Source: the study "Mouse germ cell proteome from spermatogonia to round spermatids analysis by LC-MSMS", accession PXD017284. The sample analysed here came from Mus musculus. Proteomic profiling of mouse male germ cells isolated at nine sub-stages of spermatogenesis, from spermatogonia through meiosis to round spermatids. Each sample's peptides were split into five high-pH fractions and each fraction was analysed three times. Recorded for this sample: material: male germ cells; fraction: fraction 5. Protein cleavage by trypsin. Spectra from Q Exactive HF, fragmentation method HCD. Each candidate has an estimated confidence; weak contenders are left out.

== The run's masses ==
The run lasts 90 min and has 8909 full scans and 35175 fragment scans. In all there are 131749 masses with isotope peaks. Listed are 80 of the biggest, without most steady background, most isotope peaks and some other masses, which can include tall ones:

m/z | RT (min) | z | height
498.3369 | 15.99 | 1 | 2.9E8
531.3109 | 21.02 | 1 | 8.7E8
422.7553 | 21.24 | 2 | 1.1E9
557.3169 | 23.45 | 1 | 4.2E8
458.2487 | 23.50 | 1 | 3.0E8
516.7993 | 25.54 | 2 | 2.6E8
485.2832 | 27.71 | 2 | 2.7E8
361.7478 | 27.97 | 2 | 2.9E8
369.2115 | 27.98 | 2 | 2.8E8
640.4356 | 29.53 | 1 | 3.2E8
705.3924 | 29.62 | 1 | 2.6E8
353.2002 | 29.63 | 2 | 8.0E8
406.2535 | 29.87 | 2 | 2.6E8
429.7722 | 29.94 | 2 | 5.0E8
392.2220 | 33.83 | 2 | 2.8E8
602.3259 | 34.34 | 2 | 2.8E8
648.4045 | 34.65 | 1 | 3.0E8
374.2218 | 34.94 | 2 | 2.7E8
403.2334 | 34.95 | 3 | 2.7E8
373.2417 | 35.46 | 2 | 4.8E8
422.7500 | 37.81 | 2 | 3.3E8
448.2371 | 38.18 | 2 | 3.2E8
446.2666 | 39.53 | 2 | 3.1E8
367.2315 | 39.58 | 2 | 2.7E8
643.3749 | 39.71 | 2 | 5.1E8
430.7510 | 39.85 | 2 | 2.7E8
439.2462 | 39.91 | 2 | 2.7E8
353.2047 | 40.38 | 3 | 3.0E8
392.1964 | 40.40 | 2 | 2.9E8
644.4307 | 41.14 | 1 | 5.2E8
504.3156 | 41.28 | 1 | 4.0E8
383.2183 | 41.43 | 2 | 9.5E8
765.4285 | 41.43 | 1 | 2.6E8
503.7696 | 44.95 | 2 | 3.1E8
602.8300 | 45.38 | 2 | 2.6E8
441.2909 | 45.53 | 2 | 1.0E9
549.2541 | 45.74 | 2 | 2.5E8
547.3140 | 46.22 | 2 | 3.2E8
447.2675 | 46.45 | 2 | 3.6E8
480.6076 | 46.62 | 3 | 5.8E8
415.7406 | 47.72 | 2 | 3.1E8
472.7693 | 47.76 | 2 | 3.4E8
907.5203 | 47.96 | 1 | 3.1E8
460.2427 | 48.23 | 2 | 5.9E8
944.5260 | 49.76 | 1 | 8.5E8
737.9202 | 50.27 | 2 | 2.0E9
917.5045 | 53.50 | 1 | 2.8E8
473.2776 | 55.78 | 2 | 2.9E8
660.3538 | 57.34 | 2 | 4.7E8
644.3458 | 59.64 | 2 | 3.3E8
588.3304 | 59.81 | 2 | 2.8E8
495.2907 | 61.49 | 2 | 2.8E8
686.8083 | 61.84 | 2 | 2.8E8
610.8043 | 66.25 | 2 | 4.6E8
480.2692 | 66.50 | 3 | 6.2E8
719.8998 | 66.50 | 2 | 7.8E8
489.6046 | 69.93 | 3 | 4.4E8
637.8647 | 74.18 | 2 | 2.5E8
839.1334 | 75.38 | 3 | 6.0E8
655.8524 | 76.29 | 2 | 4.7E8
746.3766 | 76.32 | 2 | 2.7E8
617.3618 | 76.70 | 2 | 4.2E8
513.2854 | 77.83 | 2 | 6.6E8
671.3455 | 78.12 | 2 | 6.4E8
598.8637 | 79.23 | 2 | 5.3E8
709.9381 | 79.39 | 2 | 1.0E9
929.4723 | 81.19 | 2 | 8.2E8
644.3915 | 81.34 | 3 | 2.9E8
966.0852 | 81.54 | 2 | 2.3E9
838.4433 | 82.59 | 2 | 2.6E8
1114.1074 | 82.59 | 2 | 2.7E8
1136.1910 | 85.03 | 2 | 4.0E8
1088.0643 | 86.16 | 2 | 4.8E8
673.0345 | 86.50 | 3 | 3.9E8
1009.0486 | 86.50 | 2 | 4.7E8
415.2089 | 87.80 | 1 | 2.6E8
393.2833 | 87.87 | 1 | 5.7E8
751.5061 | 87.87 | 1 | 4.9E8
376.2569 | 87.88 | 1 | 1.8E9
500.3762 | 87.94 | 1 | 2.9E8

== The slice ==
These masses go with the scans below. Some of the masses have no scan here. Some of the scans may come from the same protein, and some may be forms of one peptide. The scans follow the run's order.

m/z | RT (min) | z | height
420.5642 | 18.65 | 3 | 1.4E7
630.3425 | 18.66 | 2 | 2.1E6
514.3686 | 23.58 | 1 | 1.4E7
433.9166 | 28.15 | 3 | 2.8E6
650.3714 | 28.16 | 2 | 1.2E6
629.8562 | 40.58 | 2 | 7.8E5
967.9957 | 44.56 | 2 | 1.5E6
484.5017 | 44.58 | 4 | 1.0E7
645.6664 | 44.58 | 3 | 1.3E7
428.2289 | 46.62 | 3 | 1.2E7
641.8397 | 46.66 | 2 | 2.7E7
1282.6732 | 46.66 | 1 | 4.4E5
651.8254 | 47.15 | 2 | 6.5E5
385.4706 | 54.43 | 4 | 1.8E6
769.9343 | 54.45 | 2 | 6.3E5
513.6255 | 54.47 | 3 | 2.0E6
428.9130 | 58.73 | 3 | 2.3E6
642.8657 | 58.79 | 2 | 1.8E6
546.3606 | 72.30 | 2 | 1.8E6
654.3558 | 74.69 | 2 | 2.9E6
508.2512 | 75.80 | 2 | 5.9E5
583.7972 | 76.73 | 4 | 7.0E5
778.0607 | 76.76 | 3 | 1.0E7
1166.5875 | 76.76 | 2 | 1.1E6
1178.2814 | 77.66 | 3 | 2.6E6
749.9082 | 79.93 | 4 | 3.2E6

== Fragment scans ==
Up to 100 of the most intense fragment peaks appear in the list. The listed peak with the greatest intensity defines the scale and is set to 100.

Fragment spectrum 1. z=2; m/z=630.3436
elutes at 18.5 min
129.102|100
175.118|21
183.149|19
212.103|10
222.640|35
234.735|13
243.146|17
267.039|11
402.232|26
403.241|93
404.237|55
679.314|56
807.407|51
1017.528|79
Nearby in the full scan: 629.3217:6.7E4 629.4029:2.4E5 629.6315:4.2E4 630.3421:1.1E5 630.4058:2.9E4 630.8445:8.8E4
Sequences that fit:
- KNPIKFEGGNR (0.90)
Protein: Protein disulfide-isomerase A4 (Pdia4, P08003)
Peaks accounted for: {"y1": 175.118, "b2": 243.146, "y6": 679.314, "y7": 807.407}

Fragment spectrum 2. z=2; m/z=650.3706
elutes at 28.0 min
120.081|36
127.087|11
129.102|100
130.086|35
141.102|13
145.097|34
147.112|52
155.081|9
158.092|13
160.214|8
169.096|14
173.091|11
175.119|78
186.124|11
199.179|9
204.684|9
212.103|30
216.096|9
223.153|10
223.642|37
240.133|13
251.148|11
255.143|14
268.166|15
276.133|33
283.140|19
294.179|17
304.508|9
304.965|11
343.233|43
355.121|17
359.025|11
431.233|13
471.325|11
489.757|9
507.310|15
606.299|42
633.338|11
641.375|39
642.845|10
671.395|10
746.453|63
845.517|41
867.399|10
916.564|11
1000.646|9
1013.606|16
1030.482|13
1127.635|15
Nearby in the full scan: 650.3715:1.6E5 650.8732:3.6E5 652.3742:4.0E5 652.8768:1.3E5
Sequences that fit:
- ATGGPAVFQKPVK (0.99)
Protein: Serine/threonine-protein kinase BRSK2 (Brsk2, Q69Z98)
Peaks accounted for: {"imm F": 120.081, "y1-H2O": 129.102, "y1-NH3": 130.086, "internal PA-CO": 141.102, "a2": 145.097, "y1": 147.112, "b2-H2O": 155.081, "internal PA": 169.096, "b2": 173.091, "b3-H2O": 212.103, "internal TGG": 216.096, "internal PAV": 268.166, "internal FQ": 276.133, "internal GGPA": 283.140, "y3": 343.233, "y4": 471.325, "y9^2": 507.310, "precursor-H2O^2": 641.375, "y6": 746.453, "y7": 845.517, "y8": 916.564, "y9": 1013.606, "y11": 1127.635}

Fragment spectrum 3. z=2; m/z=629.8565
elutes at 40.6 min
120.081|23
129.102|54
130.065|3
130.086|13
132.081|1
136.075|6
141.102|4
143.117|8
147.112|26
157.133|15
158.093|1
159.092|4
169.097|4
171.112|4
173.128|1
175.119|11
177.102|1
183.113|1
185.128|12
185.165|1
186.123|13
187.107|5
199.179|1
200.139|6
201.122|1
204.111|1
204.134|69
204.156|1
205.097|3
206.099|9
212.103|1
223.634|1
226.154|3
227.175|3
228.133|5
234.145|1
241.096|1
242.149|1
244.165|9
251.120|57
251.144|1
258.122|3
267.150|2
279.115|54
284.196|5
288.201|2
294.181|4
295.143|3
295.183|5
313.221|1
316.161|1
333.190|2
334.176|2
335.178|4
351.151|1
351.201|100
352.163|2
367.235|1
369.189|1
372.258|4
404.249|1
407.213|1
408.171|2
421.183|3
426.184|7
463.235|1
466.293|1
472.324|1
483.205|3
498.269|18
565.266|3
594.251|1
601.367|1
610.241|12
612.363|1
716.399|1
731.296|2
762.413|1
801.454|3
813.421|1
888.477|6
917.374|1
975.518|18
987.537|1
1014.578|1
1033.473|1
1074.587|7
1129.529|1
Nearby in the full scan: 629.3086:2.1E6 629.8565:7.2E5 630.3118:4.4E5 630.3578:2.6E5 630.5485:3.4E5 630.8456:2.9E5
Sequences that fit:
- AIVSSSNQALLR (0.90)
Protein: Serine/threonine-protein kinase ULK3 (Ulk3, Q3U3Q1)
Peaks accounted for: {"a2": 157.133, "y1-NH3": 158.093, "y1": 175.119, "b2": 185.128, "b3": 284.196, "y2": 288.201, "y4": 472.324, "y7": 801.454, "y9": 975.518, "y10": 1074.587}

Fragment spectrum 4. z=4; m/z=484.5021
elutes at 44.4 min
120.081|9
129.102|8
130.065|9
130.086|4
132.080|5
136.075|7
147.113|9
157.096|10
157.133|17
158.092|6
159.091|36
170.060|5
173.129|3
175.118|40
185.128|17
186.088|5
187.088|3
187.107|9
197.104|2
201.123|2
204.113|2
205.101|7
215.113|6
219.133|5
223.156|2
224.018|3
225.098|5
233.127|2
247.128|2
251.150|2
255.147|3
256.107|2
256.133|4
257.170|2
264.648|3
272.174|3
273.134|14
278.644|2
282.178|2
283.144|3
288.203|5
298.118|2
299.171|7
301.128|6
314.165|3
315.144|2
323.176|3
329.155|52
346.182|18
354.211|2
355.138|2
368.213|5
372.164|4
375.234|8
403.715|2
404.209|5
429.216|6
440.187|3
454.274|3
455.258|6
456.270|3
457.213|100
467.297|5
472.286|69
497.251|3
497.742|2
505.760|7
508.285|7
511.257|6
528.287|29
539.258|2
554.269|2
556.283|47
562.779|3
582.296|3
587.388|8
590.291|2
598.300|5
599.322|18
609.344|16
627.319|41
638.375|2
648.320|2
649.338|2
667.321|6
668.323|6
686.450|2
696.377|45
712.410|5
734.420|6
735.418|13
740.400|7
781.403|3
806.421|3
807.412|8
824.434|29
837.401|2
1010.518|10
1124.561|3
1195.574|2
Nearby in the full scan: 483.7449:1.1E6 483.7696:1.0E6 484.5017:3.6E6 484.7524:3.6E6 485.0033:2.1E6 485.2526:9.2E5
Sequences that fit:
- RGDQVALANWQSHPSLR (0.99)
Protein: Translation initiation factor eIF2B subunit delta (Eif2b4, Q61749)
Peaks accounted for: {"internal AL-CO": 157.133, "y1-NH3": 158.092, "imm W": 159.091, "internal SL-CO": 173.129, "y1": 175.118, "internal AL": 185.128, "internal AN": 186.088, "b2-NH3": 197.104, "internal SL": 201.123, "internal SH": 225.098, "internal NW-CO": 273.134, "b5^2": 278.644, "y2": 288.203, "internal QVA": 299.171, "internal NW": 301.128, "b6^2": 314.165, "internal WQ": 315.144, "b3": 329.155, "internal ANW": 372.164, "y3": 375.234, "y7-H2O^2": 403.715, "y7-NH3^2": 404.209, "a4": 429.216, "b4-NH3": 440.187, "y4-H2O": 454.274, "y4-NH3": 455.258, "b4": 457.213, "y4": 472.286, "y8-NH3^2": 497.251, "y8^2": 505.760, "a5": 528.287, "b5-NH3": 539.258, "y9-NH3^2": 554.269, "b5": 556.283, "y9^2": 562.779, "y10^2": 598.300, "a6": 599.322, "y5": 609.344, "b6": 627.319, "y6": 696.377, "a7": 712.410, "b7": 740.400, "y7-H2O": 806.421, "y7-NH3": 807.412, "y7": 824.434, "y8": 1010.518, "y9": 1124.561}

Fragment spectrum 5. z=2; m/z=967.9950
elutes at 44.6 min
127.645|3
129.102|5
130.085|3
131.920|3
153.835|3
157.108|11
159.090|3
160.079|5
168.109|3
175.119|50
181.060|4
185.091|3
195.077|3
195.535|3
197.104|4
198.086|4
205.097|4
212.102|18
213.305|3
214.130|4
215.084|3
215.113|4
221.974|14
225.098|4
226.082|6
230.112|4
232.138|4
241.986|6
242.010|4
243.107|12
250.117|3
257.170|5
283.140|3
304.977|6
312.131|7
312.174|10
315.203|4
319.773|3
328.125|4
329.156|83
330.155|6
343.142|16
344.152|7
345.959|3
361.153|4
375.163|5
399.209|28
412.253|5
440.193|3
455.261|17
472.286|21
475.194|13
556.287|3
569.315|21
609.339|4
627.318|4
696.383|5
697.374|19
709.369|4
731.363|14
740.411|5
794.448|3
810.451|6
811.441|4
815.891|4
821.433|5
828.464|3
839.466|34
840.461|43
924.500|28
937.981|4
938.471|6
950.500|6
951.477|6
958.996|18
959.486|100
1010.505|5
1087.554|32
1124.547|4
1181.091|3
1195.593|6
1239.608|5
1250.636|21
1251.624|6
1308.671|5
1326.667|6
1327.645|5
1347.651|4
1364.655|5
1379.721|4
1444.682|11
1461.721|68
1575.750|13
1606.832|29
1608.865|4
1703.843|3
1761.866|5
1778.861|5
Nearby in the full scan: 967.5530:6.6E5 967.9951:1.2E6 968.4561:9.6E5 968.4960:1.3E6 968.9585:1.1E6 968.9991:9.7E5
Same neutral mass as scan 4, at another charge and at about the same time. Shared peaks include that scan's b6, b7, y1, y4, y5, y6, y8 and y9.
Sequences that fit:
- RGDQVALANWQSHPSLR (0.99)
Protein: Translation initiation factor eIF2B subunit delta (Eif2b4, Q61749)
Peaks accounted for: {"y1-H2O": 157.108, "imm W": 159.090, "y1": 175.119, "b2-NH3": 197.104, "b2": 214.130, "b3-NH3": 312.131, "b3": 329.156, "internal QVAL": 412.253, "b4-NH3": 440.193, "y4-NH3": 455.261, "y4": 472.286, "b5": 556.287, "y5": 609.339, "b6": 627.318, "y6": 696.383, "b7": 740.411, "b8": 811.441, "b15-NH3^2": 815.891, "precursor-H2O^2": 958.996, "precursor-NH3^2": 959.486, "y8": 1010.505, "y9": 1124.547, "y10": 1195.593, "b11": 1239.608, "y11": 1308.671, "b12": 1326.667, "y12": 1379.721, "y14": 1606.832, "y15-H2O": 1703.843, "y16-NH3": 1761.866, "y16": 1778.861}

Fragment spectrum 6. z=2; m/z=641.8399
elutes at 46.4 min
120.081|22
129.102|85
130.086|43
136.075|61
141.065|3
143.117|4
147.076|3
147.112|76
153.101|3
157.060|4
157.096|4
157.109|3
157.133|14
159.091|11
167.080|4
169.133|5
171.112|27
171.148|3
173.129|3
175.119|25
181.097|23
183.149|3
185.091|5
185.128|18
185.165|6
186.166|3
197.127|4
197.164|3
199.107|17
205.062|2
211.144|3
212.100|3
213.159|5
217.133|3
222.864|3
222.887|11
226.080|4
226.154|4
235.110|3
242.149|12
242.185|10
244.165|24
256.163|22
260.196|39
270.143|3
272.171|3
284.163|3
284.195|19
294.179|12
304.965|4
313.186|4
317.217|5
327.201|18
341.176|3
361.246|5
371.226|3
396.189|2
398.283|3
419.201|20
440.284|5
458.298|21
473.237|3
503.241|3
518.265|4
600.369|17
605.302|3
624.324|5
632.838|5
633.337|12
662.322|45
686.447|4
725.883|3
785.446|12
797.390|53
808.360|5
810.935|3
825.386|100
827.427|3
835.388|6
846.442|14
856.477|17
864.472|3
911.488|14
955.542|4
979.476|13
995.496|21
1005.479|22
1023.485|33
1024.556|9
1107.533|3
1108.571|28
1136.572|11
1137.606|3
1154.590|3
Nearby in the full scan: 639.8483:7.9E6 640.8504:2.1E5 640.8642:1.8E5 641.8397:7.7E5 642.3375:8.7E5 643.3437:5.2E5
Sequences that fit:
- RFDVSGYPTLK (0.99)
Protein: Protein disulfide-isomerase A4 (Pdia4, P08003)
Peaks accounted for: {"imm F": 120.081, "y1-H2O": 129.102, "y1-NH3": 130.086, "imm Y": 136.075, "y1": 147.112, "internal PT-CO": 171.112, "internal PT-H2O": 181.097, "internal PT": 199.107, "y2-H2O": 242.185, "y2": 260.196, "y3": 361.246, "b3": 419.201, "y4-H2O": 440.284, "y4": 458.298, "b9-H2O^2": 503.241, "b4": 518.265, "b5": 605.302, "precursor-H2O^2": 632.838, "b6": 662.322, "a7": 797.390, "b7-NH3": 808.360, "b7": 825.386, "y8": 864.472, "a9": 995.496, "b9-H2O": 1005.479, "b9": 1023.485, "y10-H2O": 1108.571, "b10": 1136.572}

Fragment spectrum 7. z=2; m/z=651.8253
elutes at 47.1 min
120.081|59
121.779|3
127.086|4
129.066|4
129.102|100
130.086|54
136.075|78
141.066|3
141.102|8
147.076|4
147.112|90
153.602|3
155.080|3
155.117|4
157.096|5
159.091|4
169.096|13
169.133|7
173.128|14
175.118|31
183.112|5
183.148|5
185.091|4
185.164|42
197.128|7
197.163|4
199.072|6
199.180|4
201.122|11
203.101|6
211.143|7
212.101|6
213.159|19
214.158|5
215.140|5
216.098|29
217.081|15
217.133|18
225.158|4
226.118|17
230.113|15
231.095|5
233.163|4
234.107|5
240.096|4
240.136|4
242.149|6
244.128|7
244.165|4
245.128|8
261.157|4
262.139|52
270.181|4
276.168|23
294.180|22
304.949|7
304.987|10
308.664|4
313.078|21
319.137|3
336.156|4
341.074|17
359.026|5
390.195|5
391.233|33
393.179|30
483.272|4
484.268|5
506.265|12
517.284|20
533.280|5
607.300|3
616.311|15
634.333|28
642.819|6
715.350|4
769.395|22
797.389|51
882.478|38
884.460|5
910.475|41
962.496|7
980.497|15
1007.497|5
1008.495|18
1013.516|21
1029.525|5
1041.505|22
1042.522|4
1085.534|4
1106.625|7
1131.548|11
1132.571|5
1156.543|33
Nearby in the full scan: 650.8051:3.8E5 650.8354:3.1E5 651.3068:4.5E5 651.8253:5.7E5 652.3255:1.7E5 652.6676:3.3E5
Sequences that fit:
- RFSAATYLMDK (0.99)
Protein: Rab3 GTPase-activating protein non-catalytic subunit (Rab3gap2, Q8BMG7)
Peaks accounted for: {"imm F": 120.081, "y1-H2O": 129.102, "y1-NH3": 130.086, "imm Y": 136.075, "y1": 147.112, "internal SAA-H2O": 212.101, "internal SAA": 230.113, "y2-H2O": 244.128, "y2": 262.139, "b6-H2O^2": 308.664, "internal ATY": 336.156, "b7-H2O^2": 390.195, "y3": 393.179, "y4": 506.265, "b5": 533.280, "b6-H2O": 616.311, "b6": 634.333, "precursor-H2O^2": 642.819, "a7": 769.395, "b7": 797.389, "a8": 882.478, "b8": 910.475, "a9": 1013.516, "b9": 1041.505, "b10": 1156.543}

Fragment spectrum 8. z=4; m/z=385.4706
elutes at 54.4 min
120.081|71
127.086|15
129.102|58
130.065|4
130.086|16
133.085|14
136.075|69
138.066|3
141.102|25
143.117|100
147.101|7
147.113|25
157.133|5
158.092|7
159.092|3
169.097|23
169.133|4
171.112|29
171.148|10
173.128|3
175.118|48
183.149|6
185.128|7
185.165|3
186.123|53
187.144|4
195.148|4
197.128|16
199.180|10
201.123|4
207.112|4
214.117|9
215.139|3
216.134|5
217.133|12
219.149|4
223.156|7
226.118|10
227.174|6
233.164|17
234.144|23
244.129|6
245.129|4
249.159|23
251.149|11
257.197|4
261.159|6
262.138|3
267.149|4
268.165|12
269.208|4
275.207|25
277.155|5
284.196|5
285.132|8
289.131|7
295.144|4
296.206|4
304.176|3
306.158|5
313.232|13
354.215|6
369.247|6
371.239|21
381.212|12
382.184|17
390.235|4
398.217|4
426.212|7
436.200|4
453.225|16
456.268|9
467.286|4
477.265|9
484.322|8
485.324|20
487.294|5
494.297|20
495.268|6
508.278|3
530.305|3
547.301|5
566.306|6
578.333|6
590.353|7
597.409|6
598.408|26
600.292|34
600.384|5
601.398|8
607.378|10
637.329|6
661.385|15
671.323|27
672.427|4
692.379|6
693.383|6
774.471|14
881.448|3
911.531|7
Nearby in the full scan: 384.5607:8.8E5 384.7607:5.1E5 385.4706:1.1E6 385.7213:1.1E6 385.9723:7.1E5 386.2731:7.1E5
Sequences that fit:
- AVNVPFHLALSDKK (0.99)
Protein: Rab3 GTPase-activating protein non-catalytic subunit (Rab3gap2, Q8BMG7)
Peaks accounted for: {"imm F": 120.081, "y1-H2O": 129.102, "y1-NH3": 130.086, "a2": 143.117, "y1": 147.113, "b2": 171.112, "y2-H2O": 257.197, "y2": 275.207, "precursor-NH3^4": 381.212, "internal PFH": 382.184, "y3": 390.235, "internal FHL": 398.217, "y8^2": 456.268, "y4": 477.265, "internal PFHL": 495.268, "internal PFHLA": 566.306, "y10^2": 578.333, "y5": 590.353, "y6": 661.385, "y7": 774.471, "y8": 911.531}

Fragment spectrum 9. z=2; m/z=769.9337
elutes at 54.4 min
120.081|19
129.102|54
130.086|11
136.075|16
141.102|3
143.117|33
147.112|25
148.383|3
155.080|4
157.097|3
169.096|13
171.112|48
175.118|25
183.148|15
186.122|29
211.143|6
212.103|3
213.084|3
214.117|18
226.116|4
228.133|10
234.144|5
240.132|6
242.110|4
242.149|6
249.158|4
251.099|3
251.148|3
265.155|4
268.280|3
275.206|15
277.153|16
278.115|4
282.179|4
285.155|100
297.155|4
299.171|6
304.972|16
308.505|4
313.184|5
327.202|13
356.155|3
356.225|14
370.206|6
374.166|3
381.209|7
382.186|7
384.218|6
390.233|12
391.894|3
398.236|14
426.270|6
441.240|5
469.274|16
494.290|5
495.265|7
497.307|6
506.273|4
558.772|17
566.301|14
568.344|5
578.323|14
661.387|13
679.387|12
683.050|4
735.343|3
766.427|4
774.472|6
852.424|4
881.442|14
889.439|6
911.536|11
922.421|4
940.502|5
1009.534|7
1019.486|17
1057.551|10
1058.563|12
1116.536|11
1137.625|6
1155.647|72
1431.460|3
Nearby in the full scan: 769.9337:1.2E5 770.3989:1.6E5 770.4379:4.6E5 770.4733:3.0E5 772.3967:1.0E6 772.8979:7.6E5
Same neutral mass as scan 8, in a different charge state and at about the same time. Recurring here: scan 8's b2, y1, y2, y3, y6, y7, y8 and y10^2.
Sequences that fit:
- AVNVPFHLALSDKK (0.99)
Protein: Rab3 GTPase-activating protein non-catalytic subunit (Rab3gap2, Q8BMG7)
Peaks accounted for: {"imm F": 120.081, "y1-H2O": 129.102, "y1-NH3": 130.086, "a2": 143.117, "y1": 147.112, "b2": 171.112, "internal VN-CO": 186.122, "internal VN": 214.117, "internal HL": 251.148, "y2": 275.206, "b3": 285.155, "internal VNV": 313.184, "a4": 356.225, "internal PFH": 382.186, "b4": 384.218, "y3": 390.233, "y10^2": 578.323, "y6": 661.387, "internal PFHLAL": 679.387, "y7": 774.472, "y8": 911.536, "y10-H2O": 1137.625, "y10": 1155.647}

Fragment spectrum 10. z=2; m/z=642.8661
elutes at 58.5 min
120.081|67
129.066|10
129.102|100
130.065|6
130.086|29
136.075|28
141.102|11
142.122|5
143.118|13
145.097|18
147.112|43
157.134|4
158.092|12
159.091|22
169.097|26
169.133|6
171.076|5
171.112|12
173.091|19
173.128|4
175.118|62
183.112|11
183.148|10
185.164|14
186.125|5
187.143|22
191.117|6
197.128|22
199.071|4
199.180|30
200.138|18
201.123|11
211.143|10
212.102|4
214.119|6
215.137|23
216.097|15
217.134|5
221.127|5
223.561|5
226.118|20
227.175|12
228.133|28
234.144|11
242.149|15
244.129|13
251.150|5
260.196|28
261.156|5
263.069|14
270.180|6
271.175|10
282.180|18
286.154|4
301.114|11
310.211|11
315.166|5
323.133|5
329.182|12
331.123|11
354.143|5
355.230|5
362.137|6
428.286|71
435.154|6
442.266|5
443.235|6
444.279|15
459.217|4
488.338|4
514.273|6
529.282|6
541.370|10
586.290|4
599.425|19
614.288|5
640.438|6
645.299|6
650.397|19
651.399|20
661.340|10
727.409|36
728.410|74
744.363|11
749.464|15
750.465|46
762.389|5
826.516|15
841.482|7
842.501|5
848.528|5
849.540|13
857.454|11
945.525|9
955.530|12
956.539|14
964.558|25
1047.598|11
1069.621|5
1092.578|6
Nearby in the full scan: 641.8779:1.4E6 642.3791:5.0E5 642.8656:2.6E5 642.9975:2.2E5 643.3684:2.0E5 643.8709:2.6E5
Sequences that fit:
- TNDKWVIPALK (0.99)
Protein: Ubiquitin carboxyl-terminal hydrolase 9X (Usp9x, P70398)
Peaks accounted for: {"y1-H2O": 129.102, "y1-NH3": 130.086, "y1": 147.112, "imm W": 159.091, "b2-NH3": 199.071, "b2": 216.097, "y2": 260.196, "b3": 331.123, "y4": 428.286, "b4": 459.217, "y5": 541.370, "y6": 640.438, "b5": 645.299, "b6": 744.363, "y7": 826.516, "b7": 857.454}

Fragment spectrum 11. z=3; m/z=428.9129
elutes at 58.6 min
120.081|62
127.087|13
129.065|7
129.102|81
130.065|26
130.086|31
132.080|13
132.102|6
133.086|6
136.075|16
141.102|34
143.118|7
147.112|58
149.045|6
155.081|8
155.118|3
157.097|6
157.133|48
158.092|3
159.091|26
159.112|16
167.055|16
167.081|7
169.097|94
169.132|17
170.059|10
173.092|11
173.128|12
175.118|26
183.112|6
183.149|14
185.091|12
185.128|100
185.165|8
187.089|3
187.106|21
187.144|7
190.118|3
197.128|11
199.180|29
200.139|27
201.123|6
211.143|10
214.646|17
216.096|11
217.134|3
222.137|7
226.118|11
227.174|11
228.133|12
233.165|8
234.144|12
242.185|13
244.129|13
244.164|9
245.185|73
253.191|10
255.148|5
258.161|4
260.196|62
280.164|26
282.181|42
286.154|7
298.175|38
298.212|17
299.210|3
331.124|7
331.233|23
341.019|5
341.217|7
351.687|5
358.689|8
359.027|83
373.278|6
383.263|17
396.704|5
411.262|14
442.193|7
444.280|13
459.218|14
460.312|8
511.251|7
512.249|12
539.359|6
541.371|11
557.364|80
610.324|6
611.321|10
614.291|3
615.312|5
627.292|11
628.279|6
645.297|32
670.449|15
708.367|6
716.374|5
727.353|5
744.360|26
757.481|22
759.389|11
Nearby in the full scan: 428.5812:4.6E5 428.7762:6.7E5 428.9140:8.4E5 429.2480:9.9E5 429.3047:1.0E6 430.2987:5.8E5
Same neutral mass as scan 10, at another charge and at about the same time. The peaks in common include scan 10's b2, b3, b4, b5, b6, y1, y2 and y5.
Sequences that fit:
- TNDKWVIPALK (0.99)
Protein: Ubiquitin carboxyl-terminal hydrolase 9X (Usp9x, P70398)
Peaks accounted for: {"y1-H2O": 129.102, "y1-NH3": 130.086, "y1": 147.112, "imm W": 159.091, "y4^2": 214.646, "b2": 216.096, "y2-H2O": 242.185, "y2": 260.196, "b3": 331.124, "y3": 331.233, "y4-NH3": 411.262, "b4-NH3": 442.193, "b4": 459.218, "y5": 541.371, "b5-H2O": 627.292, "b5": 645.297, "a6": 716.374, "b6": 744.360}

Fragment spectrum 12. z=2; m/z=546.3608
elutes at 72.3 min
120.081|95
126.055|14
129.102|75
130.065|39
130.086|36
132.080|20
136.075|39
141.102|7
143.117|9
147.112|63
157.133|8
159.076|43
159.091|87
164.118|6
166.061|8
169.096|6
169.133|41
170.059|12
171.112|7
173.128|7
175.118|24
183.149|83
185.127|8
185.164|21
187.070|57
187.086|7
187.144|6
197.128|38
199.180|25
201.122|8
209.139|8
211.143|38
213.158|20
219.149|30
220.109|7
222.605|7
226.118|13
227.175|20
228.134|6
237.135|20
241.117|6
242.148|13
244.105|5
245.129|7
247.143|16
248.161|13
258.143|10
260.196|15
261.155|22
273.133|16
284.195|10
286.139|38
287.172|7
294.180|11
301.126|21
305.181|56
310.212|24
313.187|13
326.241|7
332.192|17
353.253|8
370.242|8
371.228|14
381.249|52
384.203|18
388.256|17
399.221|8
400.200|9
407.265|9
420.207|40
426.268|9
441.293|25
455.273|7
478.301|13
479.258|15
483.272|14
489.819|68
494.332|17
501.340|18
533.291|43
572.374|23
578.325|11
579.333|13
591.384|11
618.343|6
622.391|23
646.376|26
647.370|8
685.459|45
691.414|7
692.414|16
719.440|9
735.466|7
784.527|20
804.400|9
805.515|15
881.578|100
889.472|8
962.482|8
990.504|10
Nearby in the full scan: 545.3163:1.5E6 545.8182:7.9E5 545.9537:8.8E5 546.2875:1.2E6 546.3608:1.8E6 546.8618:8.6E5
Sequences that fit:
- LPPVLAIQLK (0.99)
Protein: Ubiquitin carboxyl-terminal hydrolase 9X (Usp9x, P70398)
Peaks accounted for: {"y1-H2O": 129.102, "y1-NH3": 130.086, "y1": 147.112, "a2": 183.149, "b2": 211.143, "y2": 260.196, "internal VLA": 284.195, "internal PPV": 294.180, "internal PVL": 310.212, "internal AIQ": 313.187, "y3-H2O": 370.242, "y3-NH3": 371.228, "internal PVLA": 381.249, "y3": 388.256, "b4": 407.265, "internal LAIQ": 426.268, "y8^2": 441.293, "internal PPVLA": 478.301, "y9^2": 489.819, "internal PVLAI": 494.332, "y4": 501.340, "y5": 572.374, "b6": 591.384, "internal PVLAIQ": 622.391, "y6": 685.459, "y7": 784.527, "y8": 881.578}
Likely co-fragmented peptide: DAVLLVFANK/2 at m/z 545.32, with b2 187.070, y2 261.155, b3 286.139, y3 332.192, b4 399.221, y4 479.258, y5 578.325, y6 691.414

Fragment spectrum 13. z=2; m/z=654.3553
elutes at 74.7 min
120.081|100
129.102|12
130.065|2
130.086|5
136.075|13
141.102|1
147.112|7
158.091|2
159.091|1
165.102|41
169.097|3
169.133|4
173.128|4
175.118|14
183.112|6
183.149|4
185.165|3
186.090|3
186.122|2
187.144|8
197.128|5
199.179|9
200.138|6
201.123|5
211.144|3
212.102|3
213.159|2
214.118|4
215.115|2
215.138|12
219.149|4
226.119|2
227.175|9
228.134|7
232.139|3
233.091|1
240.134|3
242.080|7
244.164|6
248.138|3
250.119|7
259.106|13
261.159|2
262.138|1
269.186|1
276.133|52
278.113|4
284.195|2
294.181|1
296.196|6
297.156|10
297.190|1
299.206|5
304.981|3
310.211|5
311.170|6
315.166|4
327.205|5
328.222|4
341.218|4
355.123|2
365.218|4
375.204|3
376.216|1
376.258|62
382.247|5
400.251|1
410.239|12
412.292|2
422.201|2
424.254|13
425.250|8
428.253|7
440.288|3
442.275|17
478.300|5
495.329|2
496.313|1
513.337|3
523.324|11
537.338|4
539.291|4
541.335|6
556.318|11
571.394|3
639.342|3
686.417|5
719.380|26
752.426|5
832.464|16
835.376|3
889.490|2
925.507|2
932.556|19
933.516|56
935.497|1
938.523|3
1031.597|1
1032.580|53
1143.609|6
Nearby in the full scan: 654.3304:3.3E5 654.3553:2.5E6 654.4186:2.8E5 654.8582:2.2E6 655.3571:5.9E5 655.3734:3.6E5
Sequences that fit:
- FQVTLYNPLGR (0.99)
Protein: Lysosomal alpha-mannosidase (Man2b1, O09159)
Peaks accounted for: {"imm F": 120.081, "imm Y": 136.075, "y1-NH3": 158.091, "internal VT-CO": 173.128, "y1": 175.118, "internal VT-H2O": 183.112, "internal PL-CO": 183.149, "internal TL-CO": 187.144, "internal TL-H2O": 197.128, "internal QV-CO": 200.138, "internal VT": 201.123, "internal PL": 211.144, "internal NP": 212.102, "y2-NH3": 215.115, "internal TL": 215.138, "internal QV": 228.134, "y2": 232.139, "a2": 248.138, "internal YN-CO": 250.119, "b2-NH3": 259.106, "b2": 276.133, "internal YN": 278.113, "b3": 375.204, "y4-NH3": 425.250, "y4": 442.275, "y5-NH3": 539.291, "y5": 556.318, "y6": 719.380, "y7": 832.464, "y8": 933.516, "y9": 1032.580, "y10-NH3": 1143.609}

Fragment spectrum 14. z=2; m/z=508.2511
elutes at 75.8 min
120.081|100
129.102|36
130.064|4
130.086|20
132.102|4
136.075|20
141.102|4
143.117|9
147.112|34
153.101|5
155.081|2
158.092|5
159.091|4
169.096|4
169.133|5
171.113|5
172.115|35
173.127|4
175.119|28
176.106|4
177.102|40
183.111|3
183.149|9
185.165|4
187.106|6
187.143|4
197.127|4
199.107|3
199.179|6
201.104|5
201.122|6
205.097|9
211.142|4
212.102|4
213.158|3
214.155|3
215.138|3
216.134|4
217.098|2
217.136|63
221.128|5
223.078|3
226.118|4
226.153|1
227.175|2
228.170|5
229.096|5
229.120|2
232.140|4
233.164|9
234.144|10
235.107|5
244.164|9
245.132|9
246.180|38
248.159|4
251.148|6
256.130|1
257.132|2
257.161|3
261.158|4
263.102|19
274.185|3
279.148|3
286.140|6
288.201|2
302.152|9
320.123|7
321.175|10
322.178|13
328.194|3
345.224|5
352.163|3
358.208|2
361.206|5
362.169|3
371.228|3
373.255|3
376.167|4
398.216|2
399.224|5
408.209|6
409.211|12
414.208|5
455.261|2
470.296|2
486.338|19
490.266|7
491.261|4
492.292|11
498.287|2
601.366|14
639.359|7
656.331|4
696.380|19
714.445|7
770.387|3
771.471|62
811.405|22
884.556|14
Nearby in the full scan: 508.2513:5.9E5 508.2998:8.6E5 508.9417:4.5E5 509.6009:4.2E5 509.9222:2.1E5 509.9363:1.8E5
Sequences that fit:
- GFDGFFLGR (0.99)
Protein: Lysosomal alpha-mannosidase (Man2b1, O09159)
Peaks accounted for: {"imm F": 120.081, "y1-NH3": 158.092, "y1": 175.119, "a2": 177.102, "b2": 205.097, "y2": 232.140, "b3": 320.123, "y3-NH3": 328.194, "y3": 345.224, "internal GFF": 352.163, "y4": 492.292, "y5": 639.359, "y6": 696.380, "y7": 811.405}

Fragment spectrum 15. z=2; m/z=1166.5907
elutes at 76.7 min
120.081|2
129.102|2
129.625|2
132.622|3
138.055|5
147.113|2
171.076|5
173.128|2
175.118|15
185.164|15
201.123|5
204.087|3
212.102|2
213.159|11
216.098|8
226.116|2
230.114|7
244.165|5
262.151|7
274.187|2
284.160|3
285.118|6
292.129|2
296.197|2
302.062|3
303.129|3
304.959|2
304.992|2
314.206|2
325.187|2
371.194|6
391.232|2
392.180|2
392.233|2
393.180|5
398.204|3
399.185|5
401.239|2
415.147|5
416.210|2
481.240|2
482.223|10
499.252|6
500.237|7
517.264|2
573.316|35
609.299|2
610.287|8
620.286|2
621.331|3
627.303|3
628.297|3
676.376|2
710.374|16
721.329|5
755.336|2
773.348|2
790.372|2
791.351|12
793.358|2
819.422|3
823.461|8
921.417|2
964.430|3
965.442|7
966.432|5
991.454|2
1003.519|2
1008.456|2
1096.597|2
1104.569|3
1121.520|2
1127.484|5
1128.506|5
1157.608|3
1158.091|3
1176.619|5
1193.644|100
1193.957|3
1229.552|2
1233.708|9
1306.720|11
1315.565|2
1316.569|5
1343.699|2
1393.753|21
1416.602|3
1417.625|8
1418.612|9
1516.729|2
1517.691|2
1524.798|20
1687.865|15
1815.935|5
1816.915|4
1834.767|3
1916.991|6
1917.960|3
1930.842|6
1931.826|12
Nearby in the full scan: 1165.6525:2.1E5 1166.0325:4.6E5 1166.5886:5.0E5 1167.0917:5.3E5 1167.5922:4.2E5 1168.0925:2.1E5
Sequences that fit:
- QSSLTQYMSIPSSVIHPAMVR (0.99)
Protein: Translation initiation factor eIF2B subunit delta (Eif2b4, Q61749)
Peaks accounted for: {"internal SL-CO": 173.128, "y1": 175.118, "internal VI-CO": 185.164, "internal SL": 201.123, "internal TQ-H2O": 212.102, "internal VI": 213.159, "b2": 216.098, "internal TQ": 230.114, "y2": 274.187, "b3-H2O": 285.118, "internal QY": 292.129, "b3": 303.129, "internal PSSV": 371.194, "b4-H2O": 398.204, "b4-NH3": 399.185, "b4": 416.210, "b5-H2O": 499.252, "b5-NH3": 500.237, "b5": 517.264, "y5": 573.316, "internal PSSVIH": 621.331, "b6-H2O": 627.303, "b6-NH3": 628.297, "y6": 710.374, "b7-H2O": 790.372, "b7-NH3": 791.351, "y7": 823.461, "b8-H2O": 921.417, "b9-H2O": 1008.456, "y10": 1096.597, "b10-H2O": 1121.520, "precursor-NH3^2": 1158.091, "y11-NH3": 1176.619, "y11": 1193.644, "y12": 1306.720, "y13": 1393.753, "y14": 1524.798, "y15": 1687.865, "y16": 1815.935, "y17": 1916.991}

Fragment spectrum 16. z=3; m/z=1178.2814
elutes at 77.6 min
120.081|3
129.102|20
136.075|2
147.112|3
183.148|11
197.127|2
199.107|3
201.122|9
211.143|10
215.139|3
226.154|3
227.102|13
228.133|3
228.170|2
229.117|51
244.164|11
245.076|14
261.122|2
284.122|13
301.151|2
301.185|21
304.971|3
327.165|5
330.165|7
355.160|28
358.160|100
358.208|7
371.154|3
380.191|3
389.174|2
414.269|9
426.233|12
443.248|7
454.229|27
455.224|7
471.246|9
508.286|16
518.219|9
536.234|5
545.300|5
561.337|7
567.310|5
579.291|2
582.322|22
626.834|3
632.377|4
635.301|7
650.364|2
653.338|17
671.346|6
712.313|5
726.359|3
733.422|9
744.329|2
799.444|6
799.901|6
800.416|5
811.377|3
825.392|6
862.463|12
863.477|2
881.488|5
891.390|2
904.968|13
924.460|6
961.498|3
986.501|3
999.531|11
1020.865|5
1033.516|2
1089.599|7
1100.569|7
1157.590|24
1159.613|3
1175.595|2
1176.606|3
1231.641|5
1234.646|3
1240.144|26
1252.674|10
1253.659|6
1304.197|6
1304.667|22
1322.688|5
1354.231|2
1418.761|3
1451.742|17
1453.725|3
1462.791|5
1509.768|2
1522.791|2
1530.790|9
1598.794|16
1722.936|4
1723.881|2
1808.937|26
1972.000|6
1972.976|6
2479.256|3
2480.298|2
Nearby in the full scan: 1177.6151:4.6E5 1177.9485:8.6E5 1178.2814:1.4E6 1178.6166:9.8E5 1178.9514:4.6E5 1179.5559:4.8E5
Sequences that fit:
- IDELPEGAVKPPANKYPIFFFGTHETAFLGPK isolated at M+2 (0.99)
Protein: Hepatoma-derived growth factor-related protein 3 (Hdgfl3, Q9JMG7)
Peaks accounted for: {"imm F": 120.081, "y1-H2O": 129.102, "imm Y": 136.075, "y1": 147.112, "internal LP-CO": 183.148, "internal PE-CO": 199.107, "a2": 201.122, "internal LP": 211.143, "y2-H2O": 226.154, "internal PE": 227.102, "internal GAV": 228.133, "internal VK": 228.170, "b2": 229.117, "y2": 244.164, "internal DE": 245.076, "internal YP": 261.122, "internal PEG": 284.122, "y3": 301.185, "a3": 330.165, "internal PEGA": 355.160, "b3": 358.160, "y7-H2O^2": 358.208, "internal PPAN": 380.191, "y4": 414.269, "a4": 443.248, "internal PEGAV": 454.229, "b4": 471.246, "internal PPANK": 508.286, "y5": 561.337, "y11^2": 579.291, "internal PEGAVK": 582.322, "y6": 632.377, "internal PPANKY": 671.346, "y13^2": 726.359, "y7": 733.422, "y14^2": 799.901, "b8": 825.392, "y8": 862.463, "y16^2": 904.968, "b9": 924.460, "y17^2": 986.501, "y9": 999.531, "y10": 1100.569, "y11": 1157.590, "y22-NH3^2": 1231.641, "y22^2": 1240.144, "y23^2": 1304.197, "y12": 1304.667, "y13": 1451.742, "y28^2": 1530.790, "y14": 1598.794, "b16": 1722.936, "y16": 1808.937, "y17": 1972.000, "y22": 2479.256}

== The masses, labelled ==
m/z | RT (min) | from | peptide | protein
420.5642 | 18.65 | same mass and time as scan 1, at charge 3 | KNPIKFEGGNR | Pdia4
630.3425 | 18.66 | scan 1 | KNPIKFEGGNR | Pdia4
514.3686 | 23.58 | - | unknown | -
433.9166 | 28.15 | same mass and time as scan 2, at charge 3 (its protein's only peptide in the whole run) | ATGGPAVFQKPVK | Brsk2 (rests on one peptide)
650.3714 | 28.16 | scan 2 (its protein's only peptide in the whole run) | ATGGPAVFQKPVK | Brsk2 (rests on one peptide)
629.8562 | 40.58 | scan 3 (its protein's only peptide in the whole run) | AIVSSSNQALLR | Ulk3 (rests on one peptide)
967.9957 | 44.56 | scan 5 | RGDQVALANWQSHPSLR | Eif2b4
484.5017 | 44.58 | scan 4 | RGDQVALANWQSHPSLR | Eif2b4
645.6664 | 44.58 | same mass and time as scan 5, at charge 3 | RGDQVALANWQSHPSLR | Eif2b4
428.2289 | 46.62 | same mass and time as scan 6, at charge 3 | RFDVSGYPTLK | Pdia4
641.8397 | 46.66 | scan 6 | RFDVSGYPTLK | Pdia4
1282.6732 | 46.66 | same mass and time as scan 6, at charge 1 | RFDVSGYPTLK | Pdia4
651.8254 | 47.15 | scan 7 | RFSAATYLMDK | Rab3gap2
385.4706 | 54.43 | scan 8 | AVNVPFHLALSDKK | Rab3gap2
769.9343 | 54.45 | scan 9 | AVNVPFHLALSDKK | Rab3gap2
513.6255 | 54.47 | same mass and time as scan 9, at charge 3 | AVNVPFHLALSDKK | Rab3gap2
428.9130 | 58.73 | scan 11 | TNDKWVIPALK | Usp9x
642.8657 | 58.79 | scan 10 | TNDKWVIPALK | Usp9x
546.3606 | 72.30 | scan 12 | LPPVLAIQLK | Usp9x
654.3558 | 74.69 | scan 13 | FQVTLYNPLGR | Man2b1
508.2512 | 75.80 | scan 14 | GFDGFFLGR | Man2b1
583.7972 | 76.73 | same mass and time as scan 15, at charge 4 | QSSLTQYMSIPSSVIHPAMVR | Eif2b4
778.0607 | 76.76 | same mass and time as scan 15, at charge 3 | QSSLTQYMSIPSSVIHPAMVR | Eif2b4
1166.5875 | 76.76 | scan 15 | QSSLTQYMSIPSSVIHPAMVR | Eif2b4
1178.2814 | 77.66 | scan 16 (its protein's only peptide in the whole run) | IDELPEGAVKPPANKYPIFFFGTHETAFLGPK isolated at M+2 | Hdgfl3 (rests on one peptide)
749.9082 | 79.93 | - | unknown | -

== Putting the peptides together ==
- Scans 1 and 6: 2 peptides of Protein disulfide-isomerase A4 (Pdia4, P08003). These scans cover residues 239-249 and 605-615 of its 638 residues.
- Scans 4, 5 and 15: 2 peptides of Translation initiation factor eIF2B subunit delta (Eif2b4, Q61749). These scans cover residues 190-210 and 468-484 of its 524 residues.
- Scans 7, 8 and 9: 2 peptides of Rab3 GTPase-activating protein non-catalytic subunit (Rab3gap2, Q8BMG7). These scans cover residues 532-545 and 1043-1053 of its 1366 residues.
- Scans 10, 11 and 12: 2 peptides of Ubiquitin carboxyl-terminal hydrolase 9X (Usp9x, P70398). These scans cover residues 561-571 and 1789-1798 of its 2559 residues.
- Scans 13 and 14: 2 peptides of Lysosomal alpha-mannosidase (Man2b1, O09159). These scans cover residues 212-220 and 510-520 of its 1013 residues.